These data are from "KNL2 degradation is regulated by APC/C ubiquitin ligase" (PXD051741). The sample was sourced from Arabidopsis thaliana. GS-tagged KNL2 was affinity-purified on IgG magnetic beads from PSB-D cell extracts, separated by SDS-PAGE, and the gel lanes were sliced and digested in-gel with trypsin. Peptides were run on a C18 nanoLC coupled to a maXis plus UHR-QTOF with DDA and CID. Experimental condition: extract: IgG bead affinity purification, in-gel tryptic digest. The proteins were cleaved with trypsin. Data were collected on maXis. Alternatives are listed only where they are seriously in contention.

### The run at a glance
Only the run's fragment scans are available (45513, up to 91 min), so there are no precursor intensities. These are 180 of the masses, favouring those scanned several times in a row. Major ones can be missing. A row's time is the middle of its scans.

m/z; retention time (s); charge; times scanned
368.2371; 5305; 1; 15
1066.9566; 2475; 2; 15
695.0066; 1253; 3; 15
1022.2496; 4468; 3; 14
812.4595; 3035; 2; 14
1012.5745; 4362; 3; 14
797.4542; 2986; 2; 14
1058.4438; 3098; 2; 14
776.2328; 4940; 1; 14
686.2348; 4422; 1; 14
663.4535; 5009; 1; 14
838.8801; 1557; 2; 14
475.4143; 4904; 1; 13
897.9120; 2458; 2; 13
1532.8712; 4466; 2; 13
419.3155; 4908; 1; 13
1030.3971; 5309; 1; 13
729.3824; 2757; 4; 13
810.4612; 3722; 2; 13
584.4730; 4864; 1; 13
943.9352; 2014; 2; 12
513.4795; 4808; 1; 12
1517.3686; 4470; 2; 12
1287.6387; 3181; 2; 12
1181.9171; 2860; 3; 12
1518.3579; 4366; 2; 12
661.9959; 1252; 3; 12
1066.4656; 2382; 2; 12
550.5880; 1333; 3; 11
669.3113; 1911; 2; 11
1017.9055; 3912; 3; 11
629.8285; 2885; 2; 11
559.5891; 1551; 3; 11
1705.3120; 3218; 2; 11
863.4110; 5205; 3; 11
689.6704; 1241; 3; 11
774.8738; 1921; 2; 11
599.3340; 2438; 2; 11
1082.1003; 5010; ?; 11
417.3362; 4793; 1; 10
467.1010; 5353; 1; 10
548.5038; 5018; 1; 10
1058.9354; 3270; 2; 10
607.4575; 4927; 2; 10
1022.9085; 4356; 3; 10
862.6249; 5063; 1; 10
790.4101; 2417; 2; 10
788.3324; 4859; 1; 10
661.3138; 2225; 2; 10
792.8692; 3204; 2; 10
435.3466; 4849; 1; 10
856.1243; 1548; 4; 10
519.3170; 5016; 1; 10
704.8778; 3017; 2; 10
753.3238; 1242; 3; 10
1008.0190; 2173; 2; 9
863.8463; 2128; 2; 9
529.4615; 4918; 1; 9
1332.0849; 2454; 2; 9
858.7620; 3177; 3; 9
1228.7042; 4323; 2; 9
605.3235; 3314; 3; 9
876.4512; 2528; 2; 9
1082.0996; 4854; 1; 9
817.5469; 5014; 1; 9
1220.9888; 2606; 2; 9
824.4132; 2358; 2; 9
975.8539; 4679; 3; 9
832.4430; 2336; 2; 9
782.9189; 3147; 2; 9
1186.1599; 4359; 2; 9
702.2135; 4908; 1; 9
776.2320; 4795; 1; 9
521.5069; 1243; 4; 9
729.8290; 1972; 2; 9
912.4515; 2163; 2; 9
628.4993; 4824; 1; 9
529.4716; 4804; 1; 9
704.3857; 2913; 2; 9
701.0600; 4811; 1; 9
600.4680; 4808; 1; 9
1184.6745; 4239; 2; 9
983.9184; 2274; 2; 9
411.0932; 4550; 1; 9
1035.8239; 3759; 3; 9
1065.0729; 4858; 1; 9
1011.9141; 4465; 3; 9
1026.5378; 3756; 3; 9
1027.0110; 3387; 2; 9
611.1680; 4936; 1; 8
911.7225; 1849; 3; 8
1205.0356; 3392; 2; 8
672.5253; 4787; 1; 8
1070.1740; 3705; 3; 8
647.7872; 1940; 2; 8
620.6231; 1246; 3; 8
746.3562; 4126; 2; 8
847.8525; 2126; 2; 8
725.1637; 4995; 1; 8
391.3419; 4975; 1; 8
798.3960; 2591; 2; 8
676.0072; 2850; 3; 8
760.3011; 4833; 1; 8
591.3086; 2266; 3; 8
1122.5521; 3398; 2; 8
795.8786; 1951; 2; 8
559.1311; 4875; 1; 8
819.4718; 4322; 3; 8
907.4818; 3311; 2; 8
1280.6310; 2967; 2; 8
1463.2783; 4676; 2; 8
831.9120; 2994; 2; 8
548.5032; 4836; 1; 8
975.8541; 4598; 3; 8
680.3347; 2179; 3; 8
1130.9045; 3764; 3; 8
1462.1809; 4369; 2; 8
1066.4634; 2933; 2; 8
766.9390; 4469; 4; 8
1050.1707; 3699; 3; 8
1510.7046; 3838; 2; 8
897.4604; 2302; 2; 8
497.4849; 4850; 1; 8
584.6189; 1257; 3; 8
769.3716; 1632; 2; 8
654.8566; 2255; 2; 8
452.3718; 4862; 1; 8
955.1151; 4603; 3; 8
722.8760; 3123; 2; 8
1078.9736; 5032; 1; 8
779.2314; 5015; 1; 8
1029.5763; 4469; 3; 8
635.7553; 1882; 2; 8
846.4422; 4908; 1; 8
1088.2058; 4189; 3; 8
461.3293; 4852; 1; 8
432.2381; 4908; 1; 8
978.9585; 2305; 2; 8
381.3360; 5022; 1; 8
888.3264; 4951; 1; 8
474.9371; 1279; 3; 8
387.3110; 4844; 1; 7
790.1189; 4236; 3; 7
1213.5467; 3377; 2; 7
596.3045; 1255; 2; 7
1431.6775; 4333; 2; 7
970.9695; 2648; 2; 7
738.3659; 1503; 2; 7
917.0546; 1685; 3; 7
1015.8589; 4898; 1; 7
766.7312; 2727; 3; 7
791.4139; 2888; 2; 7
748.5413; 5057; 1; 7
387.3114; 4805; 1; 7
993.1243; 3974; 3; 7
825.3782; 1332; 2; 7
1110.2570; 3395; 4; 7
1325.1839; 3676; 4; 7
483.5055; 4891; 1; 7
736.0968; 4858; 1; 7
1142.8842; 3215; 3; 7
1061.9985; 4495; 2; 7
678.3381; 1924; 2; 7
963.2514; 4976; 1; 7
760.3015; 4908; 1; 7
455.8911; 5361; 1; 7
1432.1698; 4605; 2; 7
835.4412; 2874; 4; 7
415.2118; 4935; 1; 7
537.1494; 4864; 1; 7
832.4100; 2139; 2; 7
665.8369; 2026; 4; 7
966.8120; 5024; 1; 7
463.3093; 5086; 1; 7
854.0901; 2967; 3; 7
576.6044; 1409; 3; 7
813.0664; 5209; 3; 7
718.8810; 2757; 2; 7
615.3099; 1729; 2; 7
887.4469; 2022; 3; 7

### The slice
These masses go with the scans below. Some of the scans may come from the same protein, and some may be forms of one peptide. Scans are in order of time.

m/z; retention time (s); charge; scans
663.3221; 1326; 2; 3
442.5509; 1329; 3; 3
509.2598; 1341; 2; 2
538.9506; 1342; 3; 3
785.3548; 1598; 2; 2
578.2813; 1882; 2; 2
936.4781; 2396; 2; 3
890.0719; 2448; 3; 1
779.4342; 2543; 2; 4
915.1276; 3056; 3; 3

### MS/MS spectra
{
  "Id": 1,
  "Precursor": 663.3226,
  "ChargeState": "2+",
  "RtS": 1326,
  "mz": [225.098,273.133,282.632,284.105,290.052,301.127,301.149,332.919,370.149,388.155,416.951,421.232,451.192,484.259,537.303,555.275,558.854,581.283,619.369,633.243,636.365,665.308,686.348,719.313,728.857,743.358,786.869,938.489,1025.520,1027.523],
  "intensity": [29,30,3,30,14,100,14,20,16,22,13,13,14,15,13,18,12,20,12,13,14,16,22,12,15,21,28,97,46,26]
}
Assignment: YHSPVGPFHER
Est. probability: 0.60
Could also be: none in contention
Source protein: hypothetical protein (At1g51580, A0A178WDD2), if the peptide is right
Fragment annotation:
y8	938.49
y9 +S	1025.52
b2 +YH	301.13
b3 +S	388.16
b3-H2O	370.15
a2	273.13
internal HS	225.10

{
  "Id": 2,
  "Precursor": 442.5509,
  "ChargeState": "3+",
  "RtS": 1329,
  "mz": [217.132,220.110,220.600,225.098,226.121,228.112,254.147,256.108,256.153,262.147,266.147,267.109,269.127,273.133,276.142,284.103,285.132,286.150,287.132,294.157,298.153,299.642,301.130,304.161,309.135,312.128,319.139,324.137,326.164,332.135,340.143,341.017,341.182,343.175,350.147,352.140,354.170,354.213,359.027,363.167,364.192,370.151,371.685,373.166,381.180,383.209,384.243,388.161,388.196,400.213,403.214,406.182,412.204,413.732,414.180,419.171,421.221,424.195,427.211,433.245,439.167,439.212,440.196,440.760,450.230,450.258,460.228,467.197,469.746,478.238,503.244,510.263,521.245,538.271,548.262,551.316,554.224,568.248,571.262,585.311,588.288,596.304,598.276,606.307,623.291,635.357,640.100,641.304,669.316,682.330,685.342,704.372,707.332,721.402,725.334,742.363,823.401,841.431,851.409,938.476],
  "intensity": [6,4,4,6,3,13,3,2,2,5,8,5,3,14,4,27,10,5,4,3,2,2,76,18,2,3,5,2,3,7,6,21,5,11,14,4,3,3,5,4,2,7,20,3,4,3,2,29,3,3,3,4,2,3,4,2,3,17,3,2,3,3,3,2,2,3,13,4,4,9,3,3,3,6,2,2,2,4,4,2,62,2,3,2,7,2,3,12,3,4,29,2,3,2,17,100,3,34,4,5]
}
Assignment: YHSPVGPFHER
Est. probability: 0.99
Could also be: none in contention
Source protein: hypothetical protein (At1g51580, A0A178WDD2)
Fragment annotation:
y2 +ER	304.16
y4 +FH	588.29
y5 +P	685.34
y5^2	343.18
y6 +G	742.36
y6^2	371.69
y7 +V	841.43
y7^2	421.22
y8 +P	938.48
y8^2	469.75
y10^3 +HS	388.20
b2 +YH	301.13
b3 +S	388.16
b6 +PVG	641.30
y2-H2O	286.15
y2-NH3	287.13
y3-NH3	424.20
y4-NH3	571.26
y6-NH3	725.33
b3-H2O	370.15
b6-H2O	623.29
a2	273.13
internal HS	225.10
internal HE	267.11
internal FH	285.13
internal SPVG	341.18
internal FHE	414.18
internal GPFH	439.21

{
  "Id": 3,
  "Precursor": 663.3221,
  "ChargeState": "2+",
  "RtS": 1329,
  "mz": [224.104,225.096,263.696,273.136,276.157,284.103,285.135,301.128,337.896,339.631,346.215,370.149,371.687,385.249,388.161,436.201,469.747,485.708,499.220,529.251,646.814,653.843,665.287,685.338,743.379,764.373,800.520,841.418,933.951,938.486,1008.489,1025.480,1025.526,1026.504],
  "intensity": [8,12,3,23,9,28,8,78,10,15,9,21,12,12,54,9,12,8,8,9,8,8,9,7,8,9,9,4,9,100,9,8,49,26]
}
Same neutral mass as scan 2, in a different charge state and at about the same time. The peaks in common include scan 2's b2, b3, y5, y6^2, y7, y8 and y8^2.
Assignment: YHSPVGPFHER
Est. probability: 0.99
Could also be: none in contention
Source protein: hypothetical protein (At1g51580, A0A178WDD2)
Fragment annotation:
y5	685.34
y6^2 +G	371.69
y7 +V	841.42
y8 +P	938.49
y8^2	469.75
y9 +S	1025.53
b2 +YH	301.13
b3 +S	388.16
y9-NH3	1008.49
b3-H2O	370.15
a2	273.14
internal HS	225.10
internal FH	285.14

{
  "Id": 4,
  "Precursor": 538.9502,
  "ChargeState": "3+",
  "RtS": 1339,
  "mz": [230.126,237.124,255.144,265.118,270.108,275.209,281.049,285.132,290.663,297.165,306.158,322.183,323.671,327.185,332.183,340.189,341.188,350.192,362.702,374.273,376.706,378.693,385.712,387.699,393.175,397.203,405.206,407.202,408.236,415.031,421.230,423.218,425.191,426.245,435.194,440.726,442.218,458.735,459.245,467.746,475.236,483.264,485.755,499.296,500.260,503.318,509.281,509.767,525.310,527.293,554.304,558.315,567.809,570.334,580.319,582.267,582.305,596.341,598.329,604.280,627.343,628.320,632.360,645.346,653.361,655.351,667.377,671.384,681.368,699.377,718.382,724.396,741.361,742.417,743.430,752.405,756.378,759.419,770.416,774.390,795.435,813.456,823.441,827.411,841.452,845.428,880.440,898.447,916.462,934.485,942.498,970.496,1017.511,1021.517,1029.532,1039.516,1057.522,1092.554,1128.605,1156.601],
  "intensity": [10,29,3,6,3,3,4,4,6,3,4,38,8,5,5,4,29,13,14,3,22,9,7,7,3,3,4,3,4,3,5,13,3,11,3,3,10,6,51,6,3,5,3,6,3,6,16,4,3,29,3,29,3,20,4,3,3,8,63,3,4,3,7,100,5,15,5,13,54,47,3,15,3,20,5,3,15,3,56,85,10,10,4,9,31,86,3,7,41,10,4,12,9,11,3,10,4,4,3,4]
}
Assignment: RPATTATAAESVHFR
Est. probability: 0.99
Could also be: none in contention
Source protein: hypothetical protein (At1g51580, A0A178WDD2)
Fragment annotation:
y2 +FR	322.18
y3 +H	459.25
y3^2	230.13
y4 +V	558.32
y5 +S	645.35
y6 +E	774.39
y6^2	387.70
y7 +A	845.43
y7^2	423.22
y8 +A	916.46
y8^2	458.74
y9 +T	1017.51
b4	426.25
b5 +T	527.29
b6 +A	598.33
b7 +T	699.38
b7^2	350.19
b8 +A	770.42
b8^2	385.71
b9 +A	841.45
b9^2	421.23
b10 +E	970.50
b10^2	485.76
b11 +S	1057.52
b12 +V	1156.60
y3-NH3	442.22
y5-H2O	627.34
y5-NH3	628.32
y6-H2O	756.38
y6-H2O^2	378.69
y7-H2O	827.41
y8-H2O	898.45
y9-H2O^2	500.26
b4-H2O	408.24
b5-H2O	509.28
b5-H2O^2	255.14
b6-H2O	580.32
b6-H2O^2	290.66
b7-H2O	681.37
b7-H2O^2	341.19
b8-H2O	752.41
b8-H2O^2	376.71
b9-H2O	823.44
b11-H2O	1039.52
a5	499.30
a6	570.33
a7	671.38
a8	742.42
a9	813.46
a10	942.50
a11	1029.53
a12	1128.61
internal HF	285.13
Probably mixed in: TYGAKPIEGAAASSSQEEVKK (4+), giving b2 265.12, y2 275.21, y3 374.27, b4 393.18, y4 503.32, y5 632.36, y8 934.49, y9 1021.52, y10 1092.55

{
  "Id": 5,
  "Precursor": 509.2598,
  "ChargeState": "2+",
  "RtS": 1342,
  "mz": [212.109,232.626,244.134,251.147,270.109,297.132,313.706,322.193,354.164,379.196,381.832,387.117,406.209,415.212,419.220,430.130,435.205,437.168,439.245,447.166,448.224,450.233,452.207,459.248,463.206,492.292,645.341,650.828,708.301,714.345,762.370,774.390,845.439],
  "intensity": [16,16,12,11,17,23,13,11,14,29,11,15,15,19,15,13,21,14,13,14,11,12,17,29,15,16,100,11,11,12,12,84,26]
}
Compared with scan 4, the neutral mass is about 597.32 Da lighter. The peaks in common include that scan's y3, y5, y6 and y7. Shifted by that mass: that scan's b9 to 244.13 (b3 here).
Assignment: TAAESVHFR
Est. probability: 0.98
Could also be: none in contention
Source protein: hypothetical protein (At1g51580, A0A178WDD2)
Fragment annotation:
y2 +FR	322.19
y3 +H	459.25
y5 +SV	645.34
y6 +E	774.39
y7 +A	845.44
b3 +TAA	244.13
y6-NH3^2	379.20
y8-NH3^2	450.23

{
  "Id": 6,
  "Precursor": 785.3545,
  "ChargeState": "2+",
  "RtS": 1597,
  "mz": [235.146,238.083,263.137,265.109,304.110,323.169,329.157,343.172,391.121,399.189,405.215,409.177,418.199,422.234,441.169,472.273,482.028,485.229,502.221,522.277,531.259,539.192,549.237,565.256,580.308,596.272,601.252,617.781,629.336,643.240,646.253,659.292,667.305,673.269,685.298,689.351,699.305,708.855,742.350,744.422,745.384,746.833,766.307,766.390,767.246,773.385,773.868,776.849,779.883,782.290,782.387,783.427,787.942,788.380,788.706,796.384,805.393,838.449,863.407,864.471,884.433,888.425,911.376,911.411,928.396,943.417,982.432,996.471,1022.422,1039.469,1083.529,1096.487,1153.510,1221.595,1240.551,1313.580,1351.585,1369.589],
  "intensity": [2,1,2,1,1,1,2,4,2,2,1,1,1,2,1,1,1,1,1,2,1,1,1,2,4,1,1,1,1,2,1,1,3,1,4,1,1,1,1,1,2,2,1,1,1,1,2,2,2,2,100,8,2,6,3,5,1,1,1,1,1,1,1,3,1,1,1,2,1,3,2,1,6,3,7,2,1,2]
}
Assignment: SLESGGGADSEGTFQK
Est. probability: 0.99
Could also be: none in contention
Source protein: AT1G73930 protein (At1g73930, B9DFN8)
Fragment annotation:
y3 +FQK	422.23
y5 +GT	580.31
y7 +SE	796.38
y8 +D	911.41
y9 +A	982.43
y10 +G	1039.47
y11 +G	1096.49
y12 +G	1153.51
y13 +S	1240.55
y14 +E	1369.59
y14^2	685.30
b8	659.29
y3-NH3	405.22
y14-H2O	1351.59
b4-H2O	399.19
precursor-NH3^2	776.85

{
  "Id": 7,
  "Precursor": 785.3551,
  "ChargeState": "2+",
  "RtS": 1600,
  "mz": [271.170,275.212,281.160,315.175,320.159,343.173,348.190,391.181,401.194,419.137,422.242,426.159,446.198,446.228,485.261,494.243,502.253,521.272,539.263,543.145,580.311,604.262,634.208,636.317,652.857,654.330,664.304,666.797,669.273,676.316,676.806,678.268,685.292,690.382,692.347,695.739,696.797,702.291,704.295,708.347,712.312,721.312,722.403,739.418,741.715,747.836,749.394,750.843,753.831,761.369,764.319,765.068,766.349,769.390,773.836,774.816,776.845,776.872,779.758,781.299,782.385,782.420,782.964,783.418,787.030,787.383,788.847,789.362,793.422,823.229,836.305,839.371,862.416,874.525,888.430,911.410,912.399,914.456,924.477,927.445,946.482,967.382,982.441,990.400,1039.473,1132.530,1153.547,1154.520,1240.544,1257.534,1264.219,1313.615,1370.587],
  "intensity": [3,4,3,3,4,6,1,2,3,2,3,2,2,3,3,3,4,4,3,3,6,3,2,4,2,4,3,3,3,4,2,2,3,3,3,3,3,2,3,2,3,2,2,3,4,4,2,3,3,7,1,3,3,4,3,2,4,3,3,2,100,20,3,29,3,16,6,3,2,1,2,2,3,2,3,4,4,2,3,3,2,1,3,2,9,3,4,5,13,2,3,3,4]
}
Same precursor as scan 6 and at about the same time. The peaks in common include scan 6's y3, y5, y8, y9, y10, y13 and y14^2.
Assignment: SLESGGGADSEGTFQK
Est. probability: 0.90
Could also be: none in contention
Source protein: AT1G73930 protein (At1g73930, B9DFN8)
Fragment annotation:
y3 +FQK	422.24
y5 +GT	580.31
y8 +DSE	911.41
y9 +A	982.44
y10 +G	1039.47
y13 +SGG	1240.54
y14^2 +E	685.29
b11	990.40
precursor-NH3^2	776.85

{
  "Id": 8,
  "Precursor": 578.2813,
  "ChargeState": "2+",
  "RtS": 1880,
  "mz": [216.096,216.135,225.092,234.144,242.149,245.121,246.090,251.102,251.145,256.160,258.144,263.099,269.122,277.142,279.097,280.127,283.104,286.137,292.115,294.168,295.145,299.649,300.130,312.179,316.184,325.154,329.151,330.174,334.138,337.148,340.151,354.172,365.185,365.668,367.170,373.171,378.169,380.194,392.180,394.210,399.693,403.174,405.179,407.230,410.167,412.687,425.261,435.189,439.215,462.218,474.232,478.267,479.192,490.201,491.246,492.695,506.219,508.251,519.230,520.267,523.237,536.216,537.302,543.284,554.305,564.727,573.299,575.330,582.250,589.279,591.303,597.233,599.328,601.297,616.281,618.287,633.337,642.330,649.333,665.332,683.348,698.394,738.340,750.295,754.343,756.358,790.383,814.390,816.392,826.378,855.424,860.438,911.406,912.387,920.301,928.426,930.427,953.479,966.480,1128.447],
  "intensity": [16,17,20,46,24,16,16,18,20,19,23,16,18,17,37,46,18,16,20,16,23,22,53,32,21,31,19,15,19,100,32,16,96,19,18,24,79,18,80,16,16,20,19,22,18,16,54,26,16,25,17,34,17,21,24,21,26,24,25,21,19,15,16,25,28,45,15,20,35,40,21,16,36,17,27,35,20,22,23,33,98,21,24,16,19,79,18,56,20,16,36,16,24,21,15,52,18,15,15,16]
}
Assignment: GNQVDYLMSK with an M+1 precursor
Est. probability: 0.99
Could also be: none in contention
Source protein: hypothetical protein (At1g51580, A0A178WDD2)
Fragment annotation:
y2 +SK	234.14
y3 +M	365.19
y4 +L	478.27
y6 +DY	756.36
y7 +V	855.42
b3 +GNQ	300.13
y2-H2O	216.14
y6-H2O	738.34
b3-NH3	283.10

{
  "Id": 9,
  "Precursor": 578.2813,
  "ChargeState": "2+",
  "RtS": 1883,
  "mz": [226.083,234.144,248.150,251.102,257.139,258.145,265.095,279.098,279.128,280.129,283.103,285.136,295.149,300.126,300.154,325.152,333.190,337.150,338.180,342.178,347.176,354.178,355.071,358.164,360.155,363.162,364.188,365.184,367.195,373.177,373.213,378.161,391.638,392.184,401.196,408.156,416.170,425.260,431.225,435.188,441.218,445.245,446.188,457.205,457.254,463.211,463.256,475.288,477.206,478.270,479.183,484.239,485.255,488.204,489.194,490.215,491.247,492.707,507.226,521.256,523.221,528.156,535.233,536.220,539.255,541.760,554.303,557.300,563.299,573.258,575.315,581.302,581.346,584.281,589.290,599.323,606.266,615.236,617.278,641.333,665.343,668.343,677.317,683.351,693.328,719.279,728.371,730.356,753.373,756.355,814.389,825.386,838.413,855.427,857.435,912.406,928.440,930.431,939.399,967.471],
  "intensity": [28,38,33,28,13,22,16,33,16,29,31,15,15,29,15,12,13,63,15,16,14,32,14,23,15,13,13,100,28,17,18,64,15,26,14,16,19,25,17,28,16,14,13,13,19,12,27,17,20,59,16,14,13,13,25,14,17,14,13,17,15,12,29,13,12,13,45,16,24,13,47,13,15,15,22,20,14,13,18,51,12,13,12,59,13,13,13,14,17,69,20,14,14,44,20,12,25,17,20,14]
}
Assignment: GNQVDYLMSK with an M+1 precursor
Est. probability: 0.99
Could also be: none in contention
Source protein: hypothetical protein (At1g51580, A0A178WDD2)
Fragment annotation:
y2 +SK	234.14
y3 +M	365.18
y4 +L	478.27
y5 +Y	641.33
y6 +D	756.36
y7 +V	855.43
b3 +GNQ	300.13
y3-H2O	347.18
b3-NH3	283.10
internal NQV	342.18
internal DYL	392.18
internal NQVD	457.21
internal VDYL	491.25
internal DYLM	523.22

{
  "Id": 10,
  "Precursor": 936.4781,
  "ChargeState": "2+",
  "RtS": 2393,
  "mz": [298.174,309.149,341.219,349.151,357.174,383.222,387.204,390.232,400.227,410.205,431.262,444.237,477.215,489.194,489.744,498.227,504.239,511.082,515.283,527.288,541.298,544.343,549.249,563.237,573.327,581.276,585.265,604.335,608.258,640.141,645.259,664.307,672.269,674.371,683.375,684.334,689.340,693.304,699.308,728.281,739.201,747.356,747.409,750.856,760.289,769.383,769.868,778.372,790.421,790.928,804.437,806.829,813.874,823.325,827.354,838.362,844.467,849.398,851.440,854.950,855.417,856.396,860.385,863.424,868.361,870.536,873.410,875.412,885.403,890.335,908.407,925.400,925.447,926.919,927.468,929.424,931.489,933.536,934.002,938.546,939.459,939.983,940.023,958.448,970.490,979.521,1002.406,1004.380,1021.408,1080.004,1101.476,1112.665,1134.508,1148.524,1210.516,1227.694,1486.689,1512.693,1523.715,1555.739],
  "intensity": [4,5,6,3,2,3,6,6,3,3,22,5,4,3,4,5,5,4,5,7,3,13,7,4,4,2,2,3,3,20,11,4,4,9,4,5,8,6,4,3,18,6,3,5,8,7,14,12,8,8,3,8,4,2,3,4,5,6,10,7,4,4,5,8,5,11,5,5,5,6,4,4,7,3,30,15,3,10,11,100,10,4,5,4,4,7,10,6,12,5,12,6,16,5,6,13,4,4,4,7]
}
Assignment: YESQHDEIVQVIGNLK
Est. probability: 0.99
Could also be: none in contention
Source protein: hypothetical protein (At1g51580, A0A178WDD2)
Fragment annotation:
y4	431.26
y5 +I	544.34
y8 +VQV	870.54
y10 +EI	1112.67
y11 +D	1227.69
y14^2 +SQH	790.42
y15^2 +E	854.95
b5	645.26
b6 +D	760.29
b8 +EI	1002.41
b9 +V	1101.48
b15^2	863.42
y12-NH3^2	674.37
precursor-H2O^2	927.47
internal IVQ	341.22
y14^2 M+1	790.93

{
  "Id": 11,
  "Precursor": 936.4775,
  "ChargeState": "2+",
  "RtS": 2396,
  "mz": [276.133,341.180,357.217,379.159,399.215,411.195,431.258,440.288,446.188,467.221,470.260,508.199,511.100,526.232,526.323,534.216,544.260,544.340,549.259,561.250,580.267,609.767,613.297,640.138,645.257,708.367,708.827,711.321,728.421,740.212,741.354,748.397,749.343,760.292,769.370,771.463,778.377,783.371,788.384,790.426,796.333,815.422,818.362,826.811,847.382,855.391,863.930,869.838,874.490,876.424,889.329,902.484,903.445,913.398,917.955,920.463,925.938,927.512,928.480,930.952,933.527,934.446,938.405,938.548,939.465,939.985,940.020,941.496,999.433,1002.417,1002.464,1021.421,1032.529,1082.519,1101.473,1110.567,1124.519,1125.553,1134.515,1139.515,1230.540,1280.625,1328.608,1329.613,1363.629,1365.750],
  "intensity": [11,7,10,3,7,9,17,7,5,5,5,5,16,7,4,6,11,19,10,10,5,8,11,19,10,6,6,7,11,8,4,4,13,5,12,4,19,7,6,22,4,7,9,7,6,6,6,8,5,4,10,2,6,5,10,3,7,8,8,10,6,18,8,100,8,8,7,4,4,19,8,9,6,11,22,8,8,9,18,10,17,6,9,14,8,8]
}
The same precursor as scan 10 and at about the same time. Shared peaks include that scan's b5, b6, b8, b9, y4, y5 and y14^2.
Assignment: YESQHDEIVQVIGNLK
Est. probability: 0.99
Could also be: none in contention
Source protein: hypothetical protein (At1g51580, A0A178WDD2)
Fragment annotation:
y4	431.26
y5 +I	544.34
y7 +QV	771.46
y14^2	790.43
b4	508.20
b5 +H	645.26
b6 +D	760.29
b7 +E	889.33
b8 +I	1002.42
b9 +V	1101.47
b11 +QV	1328.61
y3-NH3	357.22
b13-NH3^2	741.35
b11 M+1	1329.61

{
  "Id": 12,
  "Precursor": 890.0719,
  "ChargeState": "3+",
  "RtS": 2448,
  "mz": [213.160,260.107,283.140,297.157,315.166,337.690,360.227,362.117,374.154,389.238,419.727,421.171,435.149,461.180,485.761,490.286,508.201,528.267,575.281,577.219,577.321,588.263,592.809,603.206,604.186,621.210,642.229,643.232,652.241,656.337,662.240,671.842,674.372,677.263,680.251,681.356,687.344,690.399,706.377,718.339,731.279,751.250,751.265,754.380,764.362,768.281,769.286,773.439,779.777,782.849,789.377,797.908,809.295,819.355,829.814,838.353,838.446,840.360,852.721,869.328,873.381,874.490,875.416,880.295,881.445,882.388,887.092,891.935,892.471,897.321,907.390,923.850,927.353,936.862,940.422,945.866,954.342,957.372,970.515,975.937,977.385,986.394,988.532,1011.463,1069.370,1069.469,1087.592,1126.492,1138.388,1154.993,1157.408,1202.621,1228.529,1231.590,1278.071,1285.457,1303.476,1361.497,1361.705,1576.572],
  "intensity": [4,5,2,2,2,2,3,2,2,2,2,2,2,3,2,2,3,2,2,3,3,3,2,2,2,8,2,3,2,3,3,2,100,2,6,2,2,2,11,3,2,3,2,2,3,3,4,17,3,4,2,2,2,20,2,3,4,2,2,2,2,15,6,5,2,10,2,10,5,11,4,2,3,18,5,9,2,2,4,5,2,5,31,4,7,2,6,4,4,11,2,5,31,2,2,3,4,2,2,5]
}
Assignment: IVFGDDAATVDGDELDKGESEGLC[+57.0215]R
Est. probability: 0.90
Could also be: none in contention
Source protein: hypothetical protein (At1g51580, A0A178WDD2)
Fragment annotation:
y8	907.39
y14^2	782.85
y15^2 +D	840.36
y17^2 +TV	940.42
y18^2 +A	975.94
y19^2 +A	1011.46
y21^2 +DD	1126.49
y22^2 +G	1154.99
y23^2 +F	1228.53
y23^3	819.36
y24^2 +V	1278.07
b2 +IV	213.16
b3 +F	360.23
b7	718.34
b8 +A	789.38

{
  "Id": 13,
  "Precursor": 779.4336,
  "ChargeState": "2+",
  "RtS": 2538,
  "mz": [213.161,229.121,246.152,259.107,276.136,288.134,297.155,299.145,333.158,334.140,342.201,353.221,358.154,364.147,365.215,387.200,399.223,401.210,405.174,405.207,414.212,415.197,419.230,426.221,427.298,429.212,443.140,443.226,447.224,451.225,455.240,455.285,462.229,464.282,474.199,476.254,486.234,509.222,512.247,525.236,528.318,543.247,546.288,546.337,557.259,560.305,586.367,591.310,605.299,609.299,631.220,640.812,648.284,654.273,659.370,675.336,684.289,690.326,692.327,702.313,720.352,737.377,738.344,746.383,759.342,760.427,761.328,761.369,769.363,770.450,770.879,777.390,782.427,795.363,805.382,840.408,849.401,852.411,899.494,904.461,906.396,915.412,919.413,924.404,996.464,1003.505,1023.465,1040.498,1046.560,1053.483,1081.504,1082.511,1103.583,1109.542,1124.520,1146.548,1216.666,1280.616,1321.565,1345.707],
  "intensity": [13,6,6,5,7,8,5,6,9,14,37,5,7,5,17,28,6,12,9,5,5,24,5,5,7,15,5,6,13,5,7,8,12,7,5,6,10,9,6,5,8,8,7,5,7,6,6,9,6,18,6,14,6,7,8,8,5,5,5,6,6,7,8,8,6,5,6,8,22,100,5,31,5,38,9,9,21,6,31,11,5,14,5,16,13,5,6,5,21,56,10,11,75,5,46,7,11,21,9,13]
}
Assignment: IVEIGFEPSAAVVAR
Est. probability: 0.99
Could also be: none in contention
Source protein: hypothetical protein (At1g51580, A0A178WDD2)
Fragment annotation:
y6	586.37
y8 +PS	770.45
y9 +E	899.49
y10 +F	1046.56
y11 +G	1103.58
y12 +I	1216.67
y13 +E	1345.71
b2 +IV	213.16
b3 +E	342.20
b4 +I	455.29
b6 +GF	659.37
internal GFE	334.14
internal VEIG	399.22
internal EIGF	447.22

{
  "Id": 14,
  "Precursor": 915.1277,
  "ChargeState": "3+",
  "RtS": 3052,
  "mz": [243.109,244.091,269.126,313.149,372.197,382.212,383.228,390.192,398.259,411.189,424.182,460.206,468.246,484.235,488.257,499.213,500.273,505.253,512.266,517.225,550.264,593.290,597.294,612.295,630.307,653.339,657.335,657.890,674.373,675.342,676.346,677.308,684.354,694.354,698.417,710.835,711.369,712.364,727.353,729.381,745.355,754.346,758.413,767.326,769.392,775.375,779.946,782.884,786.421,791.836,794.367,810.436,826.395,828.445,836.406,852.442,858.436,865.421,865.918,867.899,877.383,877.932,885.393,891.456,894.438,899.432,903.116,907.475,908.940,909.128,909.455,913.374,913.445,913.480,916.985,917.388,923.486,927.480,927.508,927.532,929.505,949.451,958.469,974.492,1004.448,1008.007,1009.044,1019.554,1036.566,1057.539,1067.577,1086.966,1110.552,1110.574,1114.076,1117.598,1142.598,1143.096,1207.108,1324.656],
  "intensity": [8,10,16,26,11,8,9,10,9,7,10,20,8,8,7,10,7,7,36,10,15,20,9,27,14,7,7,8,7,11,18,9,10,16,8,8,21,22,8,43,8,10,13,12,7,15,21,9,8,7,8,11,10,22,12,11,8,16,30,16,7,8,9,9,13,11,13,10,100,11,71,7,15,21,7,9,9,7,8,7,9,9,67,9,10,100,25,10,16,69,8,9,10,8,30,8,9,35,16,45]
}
Assignment: AGTTEGLVVVSGTSDQAHFAQSLLHAF
Est. probability: 0.90
Could also be: none in contention
Source protein: hypothetical protein (At1g51580, A0A178WDD2)
Fragment annotation:
y16^2	865.42
y17^2 +S	908.94
y18^2 +V	958.47
y19^2 +V	1008.01
y20^2 +V	1057.54
y21^2 +L	1114.08
y22^2 +G	1142.60
y23^2 +E	1207.11
y26^3 +GTT	891.46
b5	460.21
b6 +G	517.23
b7 +L	630.31
b8 +V	729.38
b9 +V	828.45
b10 +V	927.51
y12-H2O^2	676.35
y18-H2O^2	949.45
b4-H2O	313.15
b6-H2O	499.21
b7-H2O	612.30
b8-H2O	711.37
b9-H2O	810.44
precursor-H2O^3	909.13
precursor-NH3^3	909.46
internal DQ	244.09
y16^2 M+1	865.92

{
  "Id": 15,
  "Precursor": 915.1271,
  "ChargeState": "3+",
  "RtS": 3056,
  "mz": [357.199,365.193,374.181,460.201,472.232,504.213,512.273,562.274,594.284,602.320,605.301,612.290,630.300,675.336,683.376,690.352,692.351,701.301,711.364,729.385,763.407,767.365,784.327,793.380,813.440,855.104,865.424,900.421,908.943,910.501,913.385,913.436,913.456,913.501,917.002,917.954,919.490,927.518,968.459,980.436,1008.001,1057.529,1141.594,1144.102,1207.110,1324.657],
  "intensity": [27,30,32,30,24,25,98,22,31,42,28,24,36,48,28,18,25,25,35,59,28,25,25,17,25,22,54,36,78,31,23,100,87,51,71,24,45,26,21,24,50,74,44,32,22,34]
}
The same precursor as scan 14 and at about the same time. The peaks in common include scan 14's b7, b8, b10, y16^2, y17^2, y19^2, y20^2 and y23^2.
Assignment: AGTTEGLVVVSGTSDQAHFAQSLLHAF
Est. probability: 0.90
Could also be: none in contention
Source protein: hypothetical protein (At1g51580, A0A178WDD2)
Fragment annotation:
y3 +HAF	374.18
y16^2	865.42
y17^2 +S	908.94
y19^2 +VV	1008.00
y20^2 +V	1057.53
y23^2 +EGL	1207.11
b5	460.20
b7 +GL	630.30
b8 +V	729.39
b10 +VV	927.52
y17-NH3^2	900.42
b7-H2O	612.29
b8-H2O	711.36

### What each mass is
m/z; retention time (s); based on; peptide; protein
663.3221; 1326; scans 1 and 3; YHSPVGPFHER; hypothetical protein (A0A178WDD2)
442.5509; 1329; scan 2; YHSPVGPFHER; hypothetical protein (A0A178WDD2)
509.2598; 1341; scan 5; TAAESVHFR; hypothetical protein (A0A178WDD2)
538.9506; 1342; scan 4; RPATTATAAESVHFR; hypothetical protein (A0A178WDD2)
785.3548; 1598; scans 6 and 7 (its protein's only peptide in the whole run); SLESGGGADSEGTFQK; AT1G73930 protein (B9DFN8) (rests on one peptide)
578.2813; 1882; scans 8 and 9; GNQVDYLMSK with an M+1 precursor; hypothetical protein (A0A178WDD2)
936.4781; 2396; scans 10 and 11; YESQHDEIVQVIGNLK; hypothetical protein (A0A178WDD2)
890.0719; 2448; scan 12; IVFGDDAATVDGDELDKGESEGLC[+57.0215]R; hypothetical protein (A0A178WDD2)
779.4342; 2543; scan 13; IVEIGFEPSAAVVAR; hypothetical protein (A0A178WDD2)
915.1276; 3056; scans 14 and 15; AGTTEGLVVVSGTSDQAHFAQSLLHAF; hypothetical protein (A0A178WDD2)

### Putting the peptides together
- Scans 2, 3, 4, 5, 8, 9, 10, 11, 12, 13, 14 and 15: 8 peptides of hypothetical protein (At1g51580, A0A178WDD2). These scans cover residues 8-22, 127-151, 156-165, 349-363, 404-419, 476-486 and 589-615 of its 621 residues. Scan 1 may belong here too.